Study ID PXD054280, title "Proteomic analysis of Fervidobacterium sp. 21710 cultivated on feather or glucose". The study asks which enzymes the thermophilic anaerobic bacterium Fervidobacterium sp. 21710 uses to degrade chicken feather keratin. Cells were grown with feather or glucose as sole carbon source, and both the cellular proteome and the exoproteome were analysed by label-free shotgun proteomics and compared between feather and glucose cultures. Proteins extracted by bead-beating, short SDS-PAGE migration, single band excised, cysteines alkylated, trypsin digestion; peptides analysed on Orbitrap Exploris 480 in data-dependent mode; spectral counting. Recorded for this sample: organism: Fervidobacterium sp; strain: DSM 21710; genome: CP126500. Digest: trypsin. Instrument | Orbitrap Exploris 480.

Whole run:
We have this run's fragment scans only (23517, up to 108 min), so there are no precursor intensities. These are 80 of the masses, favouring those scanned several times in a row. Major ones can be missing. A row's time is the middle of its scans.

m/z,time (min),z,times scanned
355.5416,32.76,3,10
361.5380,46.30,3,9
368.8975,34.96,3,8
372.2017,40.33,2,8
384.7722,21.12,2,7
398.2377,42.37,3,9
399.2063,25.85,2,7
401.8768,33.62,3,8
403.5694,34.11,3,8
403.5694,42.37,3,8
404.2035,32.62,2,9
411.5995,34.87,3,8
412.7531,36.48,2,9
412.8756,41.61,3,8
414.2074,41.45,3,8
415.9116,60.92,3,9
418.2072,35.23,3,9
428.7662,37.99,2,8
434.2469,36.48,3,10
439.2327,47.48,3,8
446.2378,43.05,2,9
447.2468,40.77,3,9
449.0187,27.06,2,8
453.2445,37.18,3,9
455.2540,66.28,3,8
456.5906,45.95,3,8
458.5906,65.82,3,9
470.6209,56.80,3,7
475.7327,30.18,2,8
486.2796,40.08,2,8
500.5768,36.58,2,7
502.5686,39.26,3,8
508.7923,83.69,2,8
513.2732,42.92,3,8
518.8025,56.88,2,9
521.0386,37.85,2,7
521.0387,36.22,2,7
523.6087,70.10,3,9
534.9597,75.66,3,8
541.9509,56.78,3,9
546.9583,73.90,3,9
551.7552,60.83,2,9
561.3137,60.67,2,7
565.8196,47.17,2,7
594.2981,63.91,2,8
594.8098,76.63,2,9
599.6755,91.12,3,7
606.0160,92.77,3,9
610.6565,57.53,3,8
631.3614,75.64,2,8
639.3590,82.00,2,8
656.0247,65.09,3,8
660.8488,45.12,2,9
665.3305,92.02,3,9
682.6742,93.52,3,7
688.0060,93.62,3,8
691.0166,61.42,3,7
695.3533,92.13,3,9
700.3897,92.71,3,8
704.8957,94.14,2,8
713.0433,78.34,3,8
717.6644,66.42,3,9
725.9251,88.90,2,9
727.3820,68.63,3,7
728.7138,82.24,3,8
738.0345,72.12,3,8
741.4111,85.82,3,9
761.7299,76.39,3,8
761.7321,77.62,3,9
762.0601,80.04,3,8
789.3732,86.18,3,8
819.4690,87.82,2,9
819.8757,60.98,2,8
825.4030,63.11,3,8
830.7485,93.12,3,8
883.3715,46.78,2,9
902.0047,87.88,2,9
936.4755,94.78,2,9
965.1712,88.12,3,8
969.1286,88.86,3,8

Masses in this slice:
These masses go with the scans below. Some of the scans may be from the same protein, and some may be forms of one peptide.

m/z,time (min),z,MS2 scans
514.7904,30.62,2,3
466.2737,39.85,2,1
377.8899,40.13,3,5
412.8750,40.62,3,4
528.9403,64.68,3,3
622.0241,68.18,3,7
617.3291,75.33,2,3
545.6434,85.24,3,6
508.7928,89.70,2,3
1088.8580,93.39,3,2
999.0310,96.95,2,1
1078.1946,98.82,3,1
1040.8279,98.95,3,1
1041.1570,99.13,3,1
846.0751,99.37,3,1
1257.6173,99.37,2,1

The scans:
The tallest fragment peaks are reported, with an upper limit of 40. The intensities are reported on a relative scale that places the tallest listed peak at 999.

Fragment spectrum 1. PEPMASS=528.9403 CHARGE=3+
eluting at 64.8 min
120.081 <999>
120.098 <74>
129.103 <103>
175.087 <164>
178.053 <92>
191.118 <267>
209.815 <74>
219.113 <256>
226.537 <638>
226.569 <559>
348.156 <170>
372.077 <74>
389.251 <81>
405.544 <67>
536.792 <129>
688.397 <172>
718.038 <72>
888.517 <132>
Assignment: FAEFWTVDSINKK, probability 65%
Fragment annotation: y3 389.251, b2 219.113, b3 348.156, y1-H2O 129.103, y9-H2O++ 536.792, a2 191.118, immonium F 120.081

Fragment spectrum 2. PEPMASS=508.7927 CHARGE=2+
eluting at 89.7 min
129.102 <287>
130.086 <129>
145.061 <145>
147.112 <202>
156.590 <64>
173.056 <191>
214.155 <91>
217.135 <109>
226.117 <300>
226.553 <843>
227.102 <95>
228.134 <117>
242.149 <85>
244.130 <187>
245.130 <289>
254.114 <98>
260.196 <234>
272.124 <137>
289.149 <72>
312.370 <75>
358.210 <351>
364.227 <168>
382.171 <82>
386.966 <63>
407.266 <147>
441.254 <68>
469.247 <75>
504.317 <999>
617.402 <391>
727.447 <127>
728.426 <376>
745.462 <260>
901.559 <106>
Assignment: DGVQLPFLK, probability 99%
Fragment annotation: y1 147.112, y2 260.196, y3 407.266, y4 504.317, y5 617.402, y6 745.462, y8 901.559, b2 173.056, b3 272.124, y1-H2O 129.102, y1-NH3 130.086, b3-H2O 254.114, b4-H2O 382.171, a2 145.061, a3 244.130, int(QL-CO) 214.155, int(PF-CO) 217.135, int(VQ) 228.134, int(QL) 242.149, int(PF) 245.130, int(LPF) 358.210

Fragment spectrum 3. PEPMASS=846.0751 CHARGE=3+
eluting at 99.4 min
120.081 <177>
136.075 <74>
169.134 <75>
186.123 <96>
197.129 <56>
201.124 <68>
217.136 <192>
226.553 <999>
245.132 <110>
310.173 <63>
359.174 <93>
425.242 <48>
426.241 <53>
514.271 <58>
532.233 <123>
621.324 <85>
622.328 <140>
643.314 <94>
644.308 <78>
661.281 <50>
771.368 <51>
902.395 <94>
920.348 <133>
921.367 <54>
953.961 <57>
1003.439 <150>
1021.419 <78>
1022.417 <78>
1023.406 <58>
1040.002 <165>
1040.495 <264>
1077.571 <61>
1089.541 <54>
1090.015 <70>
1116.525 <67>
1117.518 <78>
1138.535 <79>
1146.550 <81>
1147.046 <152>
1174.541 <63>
Assignment: MLNVGDWDAIIIGLTGSDEPQGGR with a sodium ion in place of a proton (+21.982 Da); the site is not settled, probability 40%
Fragment annotation: y5 514.271, y6 643.314, y9 902.395, y10 1003.439, y11 1116.525, y18++ 953.961, y20++ 1040.002, y22++ 1146.550, b2 245.132, b3 359.174, a2 217.136, y20++ M+1 1040.495, y22++ M+1 1147.046

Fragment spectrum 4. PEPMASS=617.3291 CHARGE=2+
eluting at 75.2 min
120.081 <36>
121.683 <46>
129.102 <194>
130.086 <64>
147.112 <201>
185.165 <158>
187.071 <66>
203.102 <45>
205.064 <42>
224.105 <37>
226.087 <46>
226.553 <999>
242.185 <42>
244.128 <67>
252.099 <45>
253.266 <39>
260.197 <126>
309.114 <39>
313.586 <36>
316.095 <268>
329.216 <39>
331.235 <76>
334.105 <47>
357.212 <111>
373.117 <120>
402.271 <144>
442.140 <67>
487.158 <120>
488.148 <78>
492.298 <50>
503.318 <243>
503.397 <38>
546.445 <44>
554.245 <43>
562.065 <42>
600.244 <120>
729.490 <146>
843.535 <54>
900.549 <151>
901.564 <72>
Assignment: EGM[Oxidation]GNIITAALK, probability 99%
Fragment annotation: y1 147.112, y2 260.197, y3 331.235, y4 402.271, y5 503.318, y7 729.490, y8 843.535, y9 900.549, b2 187.071, b3 334.105, y1-H2O 129.102, y1-NH3 130.086, y2-H2O 242.185, b3-H2O 316.095, b4-H2O 373.117, b5-H2O 487.158, b5-NH3 488.148, b6-H2O 600.244, int(GM[Oxidation]) 205.064, int(TAA) 244.128, int(ITAA) 357.212

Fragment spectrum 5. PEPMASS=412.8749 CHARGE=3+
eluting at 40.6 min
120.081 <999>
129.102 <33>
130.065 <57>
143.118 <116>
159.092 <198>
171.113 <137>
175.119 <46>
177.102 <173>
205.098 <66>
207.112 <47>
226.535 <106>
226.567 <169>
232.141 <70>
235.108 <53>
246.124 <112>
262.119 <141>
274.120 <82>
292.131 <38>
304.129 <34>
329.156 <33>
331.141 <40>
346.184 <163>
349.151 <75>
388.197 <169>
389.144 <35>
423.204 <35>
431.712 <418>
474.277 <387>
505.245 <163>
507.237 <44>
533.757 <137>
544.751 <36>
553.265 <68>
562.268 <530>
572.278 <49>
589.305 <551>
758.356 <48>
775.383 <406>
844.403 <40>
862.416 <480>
Assignment: LGGFSWDKNGR, probability 99%
Fragment annotation: y1 175.119, y2 232.141, y3 346.184, y4 474.277, y5 589.305, y6 775.383, y6++ 388.197, y7 862.416, y7++ 431.712, y8++ 505.245, y9++ 533.757, y10++ 562.268, b2 171.113, y3-NH3 329.156, y5-NH3 572.278, y6-NH3 758.356, y7-H2O 844.403, y10-H2O++ 553.265, a2 143.118, int(GF-CO) 177.102, int(GF) 205.098, int(FS-CO) 207.112, int(FS) 235.108, int(SW-CO) 246.124, int(GGF) 262.119, int(SW) 274.120, int(GFS) 292.131, int(GGFS) 349.151, int(SWD) 389.144, immonium F 120.081, immonium W 159.092

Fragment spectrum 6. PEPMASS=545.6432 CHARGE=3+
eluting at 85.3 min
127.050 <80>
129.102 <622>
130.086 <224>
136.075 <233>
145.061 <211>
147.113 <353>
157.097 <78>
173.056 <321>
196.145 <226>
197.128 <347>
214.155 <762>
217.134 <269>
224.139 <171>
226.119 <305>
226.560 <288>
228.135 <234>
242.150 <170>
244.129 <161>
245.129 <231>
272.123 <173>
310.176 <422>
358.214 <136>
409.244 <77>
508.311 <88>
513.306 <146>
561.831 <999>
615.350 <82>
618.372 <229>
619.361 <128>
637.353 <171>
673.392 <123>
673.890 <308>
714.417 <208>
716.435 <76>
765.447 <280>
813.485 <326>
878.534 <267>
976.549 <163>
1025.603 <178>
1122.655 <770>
Relative to scan 2, this peptide measures about 618.34 Da heavier. The peaks in common include scan 2's b2, b3 and y1. Moved by the same mass: that scan's y2 to 878.534 (y7 here), y3 to 1025.603 (y8 here), y4 to 1122.655 (y9 here).
Assignment: DGVQLPFLKEVVYK, probability 99%
Fragment annotation: y1 147.113, y2 310.176, y3 409.244, y4 508.311, y5 637.353, y6 765.447, y7 878.534, y8 1025.603, y8++ 513.306, y9 1122.655, y9++ 561.831, y10++ 618.372, b2 173.056, b3 272.123, y1-H2O 129.102, y1-NH3 130.086, y11-H2O++ 673.392, y11-NH3++ 673.890, a2 145.061, a3 244.129, int(GV) 157.097, int(QL-CO) 214.155, int(PF-CO) 217.134, int(VQ) 228.135, int(QL) 242.150, int(PF) 245.129, int(LPF) 358.214, int(PFLKE) 615.350, int(PFLKEV) 714.417, immonium Y 136.075

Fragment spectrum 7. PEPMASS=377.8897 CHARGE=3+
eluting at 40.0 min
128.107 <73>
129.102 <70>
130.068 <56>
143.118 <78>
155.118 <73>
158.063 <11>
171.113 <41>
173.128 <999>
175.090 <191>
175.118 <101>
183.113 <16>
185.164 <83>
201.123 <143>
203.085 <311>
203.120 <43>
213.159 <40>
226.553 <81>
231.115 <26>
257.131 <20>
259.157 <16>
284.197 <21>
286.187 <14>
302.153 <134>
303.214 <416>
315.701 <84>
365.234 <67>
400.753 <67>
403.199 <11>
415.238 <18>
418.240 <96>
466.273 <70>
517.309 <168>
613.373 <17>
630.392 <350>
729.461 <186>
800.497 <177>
Assignment: TVMAVLVDKR, probability 99%
Fragment annotation: y1 175.118, y2 303.214, y3 418.240, y4 517.309, y4++ 259.157, y5 630.392, y5++ 315.701, y6 729.461, y6++ 365.234, y7 800.497, y7++ 400.753, y8++ 466.273, b2 201.123, b4 403.199, y2-NH3 286.187, b2-H2O 183.113, a2 173.128, int(AV-CO) 143.118, int(AV) 171.113, int(MA-CO) 175.090, int(VL-CO) 185.164, int(MA) 203.085, int(VM-CO) 203.120, int(VL) 213.159, int(VM) 231.115, int(AVL) 284.197, int(VMA) 302.153, int(MAVL) 415.238

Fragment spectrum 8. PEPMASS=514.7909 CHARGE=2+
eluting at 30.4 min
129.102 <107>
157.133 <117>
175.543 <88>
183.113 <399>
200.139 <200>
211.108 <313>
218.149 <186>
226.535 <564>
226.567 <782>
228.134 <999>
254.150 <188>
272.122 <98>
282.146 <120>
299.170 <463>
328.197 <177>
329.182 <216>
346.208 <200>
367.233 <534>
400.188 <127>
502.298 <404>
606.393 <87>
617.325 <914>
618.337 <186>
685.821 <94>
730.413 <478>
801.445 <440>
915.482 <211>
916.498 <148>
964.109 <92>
Assignment: LNAIDGVQAK, probability 99%
Fragment annotation: y2 218.149, y3 346.208, y5 502.298, y6 617.325, y7 730.413, y8 801.445, y9 915.482, b2 228.134, b3 299.170, y1-H2O 129.102, y3-H2O 328.197, y3-NH3 329.182, b2-NH3 211.108, b3-NH3 282.146, a2 200.139, int(DGV) 272.122

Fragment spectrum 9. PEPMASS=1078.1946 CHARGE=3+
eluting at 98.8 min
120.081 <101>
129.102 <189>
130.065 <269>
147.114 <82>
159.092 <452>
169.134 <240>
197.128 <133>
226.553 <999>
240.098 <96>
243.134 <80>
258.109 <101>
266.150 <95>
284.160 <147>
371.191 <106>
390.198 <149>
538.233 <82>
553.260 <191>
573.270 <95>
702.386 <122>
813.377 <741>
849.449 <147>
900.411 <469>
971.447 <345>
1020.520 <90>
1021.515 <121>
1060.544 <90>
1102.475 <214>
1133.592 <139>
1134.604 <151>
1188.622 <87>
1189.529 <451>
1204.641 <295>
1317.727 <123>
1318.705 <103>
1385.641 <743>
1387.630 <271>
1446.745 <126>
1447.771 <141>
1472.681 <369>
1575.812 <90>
Assignment: KMIDTLFNGLAIEQWSPVSMASPYYNEK, probability 99%
Fragment annotation: y1 147.114, y3 390.198, y4 553.260, y6 813.377, y7 900.411, y8 971.447, y9 1102.475, y10 1189.529, y12 1385.641, y13 1472.681, b6 702.386, b7 849.449, b9 1020.520, b10 1133.592, b11 1204.641, b12 1317.727, y1-H2O 129.102, int(PV-CO) 169.134, int(PV) 197.128, int(EQ-H2O) 240.098, int(IE) 243.134, int(EQ) 258.109, int(SPV-H2O) 266.150, int(SPV) 284.160, int(IEQ) 371.191, int(PYYN) 538.233, int(PVSMAS) 573.270, immonium F 120.081, immonium W 159.092, b10 M+1 1134.604

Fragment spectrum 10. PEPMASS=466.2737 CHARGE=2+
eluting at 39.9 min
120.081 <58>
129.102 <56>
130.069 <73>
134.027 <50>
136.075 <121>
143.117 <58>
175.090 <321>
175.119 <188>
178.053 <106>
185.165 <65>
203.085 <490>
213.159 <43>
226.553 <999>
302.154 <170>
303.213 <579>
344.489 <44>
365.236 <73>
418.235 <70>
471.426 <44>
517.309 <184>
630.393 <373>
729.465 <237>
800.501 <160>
Relative to scan 7, this peptide measures about 200.11 Da lighter. Shared peaks include scan 7's y1, y2, y3, y4, y5, y6, y6++ and y7. Shifted by that mass: scan 7's b4 to 203.085 (b2 here).
Assignment: MAVLVDKR, probability 99%
Fragment annotation: y1 175.119, y2 303.213, y3 418.235, y4 517.309, y5 630.393, y6 729.465, y6++ 365.236, y7 800.501, b2 203.085, b3 302.154, a2 175.090, int(VL-CO) 185.165, int(VL) 213.159

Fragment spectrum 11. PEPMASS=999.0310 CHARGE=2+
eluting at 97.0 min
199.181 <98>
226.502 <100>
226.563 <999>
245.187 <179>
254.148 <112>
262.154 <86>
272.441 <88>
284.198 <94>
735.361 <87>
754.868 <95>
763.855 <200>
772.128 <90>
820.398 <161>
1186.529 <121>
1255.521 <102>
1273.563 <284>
Assignment: LGLHEGAGQYC[Carbamidomethyl]SPVGLIIL, probability 90%
Fragment annotation: y2 245.187, b3 284.198, b11 1186.529, b12 1273.563, b15++ 763.855, b16++ 820.398, int(PVG) 254.148

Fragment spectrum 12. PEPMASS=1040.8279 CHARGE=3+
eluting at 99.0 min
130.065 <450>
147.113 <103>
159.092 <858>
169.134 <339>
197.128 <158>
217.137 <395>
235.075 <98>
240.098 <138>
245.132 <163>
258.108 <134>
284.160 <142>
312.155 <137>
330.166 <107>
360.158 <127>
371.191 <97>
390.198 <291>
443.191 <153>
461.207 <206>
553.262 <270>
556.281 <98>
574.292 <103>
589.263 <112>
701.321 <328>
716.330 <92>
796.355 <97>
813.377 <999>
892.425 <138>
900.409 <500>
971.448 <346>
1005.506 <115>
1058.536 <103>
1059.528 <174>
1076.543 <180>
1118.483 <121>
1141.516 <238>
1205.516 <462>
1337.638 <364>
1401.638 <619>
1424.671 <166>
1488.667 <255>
Compared with scan 9, this peptide measures about 112.10 Da lighter. Recurring here: scan 9's y1, y3, y4, y6, y7 and y8.
Assignment: MIDTLFNGLAIEQWSPVSM[Oxidation]ASPYYNEK, probability 99%
Fragment annotation: y1 147.113, y3 390.198, y4 553.262, y5 716.330, y6 813.377, y7 900.409, y8 971.448, y9 1118.483, y10 1205.516, y12 1401.638, y12++ 701.321, y13 1488.667, b2 245.132, b3 360.158, b4 461.207, b5 574.292, b8 892.425, b9 1005.506, b10 1076.543, y6-NH3 796.355, y10-CH4SO 1141.516, y12-CH4SO 1337.638, y13-CH4SO 1424.671, b4-H2O 443.191, b5-H2O 556.281, b10-H2O 1058.536, a2 217.137, int(PV-CO) 169.134, int(PV) 197.128, int(SM[Oxidation]) 235.075, int(EQ-H2O) 240.098, int(EQ) 258.108, int(SPV) 284.160, int(IDT-H2O) 312.155, int(IDT) 330.166, int(IEQ) 371.191, int(PVSM[Oxidation]AS) 589.263, immonium W 159.092

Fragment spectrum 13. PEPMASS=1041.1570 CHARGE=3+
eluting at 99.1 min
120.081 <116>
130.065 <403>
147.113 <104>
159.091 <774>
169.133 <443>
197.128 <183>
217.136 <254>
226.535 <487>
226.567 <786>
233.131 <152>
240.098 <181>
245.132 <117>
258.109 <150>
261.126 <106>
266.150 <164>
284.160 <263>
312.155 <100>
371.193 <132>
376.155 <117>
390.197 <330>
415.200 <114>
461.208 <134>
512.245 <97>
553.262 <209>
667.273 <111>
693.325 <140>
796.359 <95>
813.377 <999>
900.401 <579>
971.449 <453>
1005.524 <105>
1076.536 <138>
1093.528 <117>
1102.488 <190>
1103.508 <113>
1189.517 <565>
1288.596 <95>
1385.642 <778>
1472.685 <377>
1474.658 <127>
Against scan 12, the neutral mass is about 0.99 Da heavier. Shared peaks include that scan's y1, y3, y4, y6, y7 and y8.
Assignment: M[Oxidation]IDTLFN[Deamidated]GLAIEQWSPVSMASPYYNEK, probability 90%
Fragment annotation: y1 147.113, y3 390.197, y4 553.262, y6 813.377, y7 900.401, y8 971.449, y9 1102.488, y10 1189.517, y11 1288.596, y12 1385.642, y12++ 693.325, y13 1472.685, b2 261.126, b3 376.155, b10 1093.528, y6-NH3 796.359, b2-CH4SO 197.128, b3-CH4SO 312.155, a2 233.131, int(EQ-H2O) 240.098, int(EQ) 258.109, int(SPV-H2O) 266.150, int(SPV) 284.160, int(IEQ) 371.193, int(PVSM) 415.200, int(PYYNE) 667.273, immonium F 120.081, immonium W 159.091

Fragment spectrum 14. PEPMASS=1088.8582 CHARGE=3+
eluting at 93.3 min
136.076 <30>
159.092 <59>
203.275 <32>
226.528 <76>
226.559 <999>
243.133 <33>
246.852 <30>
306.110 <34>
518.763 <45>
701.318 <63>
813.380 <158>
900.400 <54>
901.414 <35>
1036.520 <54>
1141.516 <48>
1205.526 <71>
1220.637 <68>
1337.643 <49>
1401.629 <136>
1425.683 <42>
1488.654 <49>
Against scan 12, the neutral mass is about 144.09 Da heavier. Shared peaks include scan 12's y6, y7, y10, y12, y12++ and y13. Moved by the same mass: scan 12's b8 to 1036.520 (b9 here), b10 to 1220.637 (b11 here).
Assignment: KM[Oxidation]IDTLFNGLAIEQWSPVSM[Oxidation]ASPYYNEK, probability 90%
Fragment annotation: y6 813.380, y7 900.400, y10 1205.526, y12 1401.629, y12++ 701.318, y13 1488.654, b9 1036.520, b9++ 518.763, b11 1220.637, y10-CH4SO 1141.516, y12-CH4SO 1337.643, int(SM[Oxidation]A) 306.110, immonium Y 136.076, immonium W 159.092

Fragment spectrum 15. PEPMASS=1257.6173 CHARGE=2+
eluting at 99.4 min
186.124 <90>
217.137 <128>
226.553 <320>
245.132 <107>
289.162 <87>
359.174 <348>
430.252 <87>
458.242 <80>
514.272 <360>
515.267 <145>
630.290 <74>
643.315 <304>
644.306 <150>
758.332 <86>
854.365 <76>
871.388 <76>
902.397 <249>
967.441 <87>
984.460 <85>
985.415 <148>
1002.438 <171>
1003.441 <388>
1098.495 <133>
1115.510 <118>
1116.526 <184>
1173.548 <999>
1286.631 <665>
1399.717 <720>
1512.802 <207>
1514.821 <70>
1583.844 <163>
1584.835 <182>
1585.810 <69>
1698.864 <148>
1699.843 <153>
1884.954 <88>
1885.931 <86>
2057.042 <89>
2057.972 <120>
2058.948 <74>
Assignment: MLNVGDWDAIIIGLTGSDEPQGGR, probability 99%
Fragment annotation: y3 289.162, y5 514.272, y6 643.315, y9 902.397, y10 1003.441, y11 1116.526, y12 1173.548, y13 1286.631, y14 1399.717, y15 1512.802, y16 1583.844, y17 1698.864, y18 1884.954, b2 245.132, b3 359.174, b4 458.242, b5 515.267, b6 630.290, b9 1002.438, b10 1115.510, b9-NH3 985.415, b10-NH3 1098.495, a2 217.137, y16 M+1 1584.835

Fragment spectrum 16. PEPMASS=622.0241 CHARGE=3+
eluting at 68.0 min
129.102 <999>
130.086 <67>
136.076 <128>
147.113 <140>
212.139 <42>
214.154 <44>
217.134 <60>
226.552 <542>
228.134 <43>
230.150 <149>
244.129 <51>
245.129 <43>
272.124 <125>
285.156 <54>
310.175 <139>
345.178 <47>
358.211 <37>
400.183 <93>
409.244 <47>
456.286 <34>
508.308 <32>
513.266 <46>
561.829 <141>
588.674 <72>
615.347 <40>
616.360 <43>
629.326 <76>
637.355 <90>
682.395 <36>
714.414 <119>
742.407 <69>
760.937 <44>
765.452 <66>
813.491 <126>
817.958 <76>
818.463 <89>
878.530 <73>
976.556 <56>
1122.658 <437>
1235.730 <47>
Against scan 6, the neutral mass is about 229.14 Da heavier. Recurring here: scan 6's y2, y3, y4, y5, y6, y7, y9 and y9++.
Assignment: TKDGVQLPFLKEVVYK, probability 99%
Fragment annotation: y1 147.113, y2 310.175, y3 409.244, y4 508.308, y5 637.355, y6 765.452, y7 878.530, y9 1122.658, y9++ 561.829, y10 1235.730, y11++ 682.395, y14++ 817.958, b2 230.150, b3 345.178, b6 629.326, b7 742.407, y1-H2O 129.102, y1-NH3 130.086, b2-H2O 212.139, a7 714.414, precursor-NH3+++ 616.360, int(PF-CO) 217.134, int(VQ) 228.134, int(KD) 244.129, int(PF) 245.129, int(DGV) 272.124, int(GVQ) 285.156, int(LPF) 358.211, int(DGVQ) 400.183, int(PFLKE) 615.347, immonium Y 136.076, y14++ M+1 818.463

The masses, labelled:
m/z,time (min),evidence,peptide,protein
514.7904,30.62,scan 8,LNAIDGVQAK,Iron-only hydrogenase system regulator (A0A7V4KCB4)
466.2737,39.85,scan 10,MAVLVDKR,Iron-only hydrogenase system regulator (A0A7V4KCB4)
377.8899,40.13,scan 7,TVMAVLVDKR,Iron-only hydrogenase system regulator (A0A7V4KCB4)
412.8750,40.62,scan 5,LGGFSWDKNGR,a variant or close relative of ABC transporter substrate-binding protein (A0A7V4KD55)
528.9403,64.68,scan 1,FAEFWTVDSINKK (uncertain),"a variant or close relative of ABC transporter substrate-binding protein (A0A7V4KD55), if the peptide is right"
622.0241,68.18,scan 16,TKDGVQLPFLKEVVYK,a variant or close relative of ABC transporter substrate-binding protein (A0A7V4KD55)
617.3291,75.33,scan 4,EGM[Oxidation]GNIITAALK,a variant or close relative of ABC transporter substrate-binding protein (A0A7V4KD55)
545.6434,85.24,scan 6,DGVQLPFLKEVVYK,a variant or close relative of ABC transporter substrate-binding protein (A0A7V4KD55)
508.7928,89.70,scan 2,DGVQLPFLK,a variant or close relative of ABC transporter substrate-binding protein (A0A7V4KD55)
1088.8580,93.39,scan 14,KM[Oxidation]IDTLFNGLAIEQWSPVSM[Oxidation]ASPYYNEK,a variant or close relative of ABC transporter substrate-binding protein (A0A7V4KD55)
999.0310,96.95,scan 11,LGLHEGAGQYC[Carbamidomethyl]SPVGLIIL,Iron-only hydrogenase system regulator (A0A7V4KCB4)
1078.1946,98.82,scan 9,KMIDTLFNGLAIEQWSPVSMASPYYNEK,a variant or close relative of ABC transporter substrate-binding protein (A0A7V4KD55)
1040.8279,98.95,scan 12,MIDTLFNGLAIEQWSPVSM[Oxidation]ASPYYNEK,a variant or close relative of ABC transporter substrate-binding protein (A0A7V4KD55)
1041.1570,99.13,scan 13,M[Oxidation]IDTLFN[Deamidated]GLAIEQWSPVSMASPYYNEK,a variant or close relative of ABC transporter substrate-binding protein (A0A7V4KD55)
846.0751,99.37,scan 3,MLNVGDWDAIIIGLTGSDEPQGGR with a sodium ion in place of a proton (+21.982 Da) (unlocalised) (only a guess),"a variant or close relative of ABC transporter substrate-binding protein (A0A7V4KD55), if the peptide is right"
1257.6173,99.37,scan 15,MLNVGDWDAIIIGLTGSDEPQGGR,a variant or close relative of ABC transporter substrate-binding protein (A0A7V4KD55)

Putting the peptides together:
- Scans 2, 4, 5, 6, 9, 12, 13, 14, 15 and 16: 8 peptides of ABC transporter substrate-binding protein (ENL60_01750, A0A7V4KD55, Fervidobacterium pennivorans) or of its close relatives. Scans 1 and 3 may belong here too.
- Scans 7, 8, 10 and 11: 4 peptides of Iron-only hydrogenase system regulator (ENT78_02760, A0A7V4KCB4, Fervidobacterium pennivorans). These scans cover residues 9-18, 40-58 and 74-83 of its 89 residues.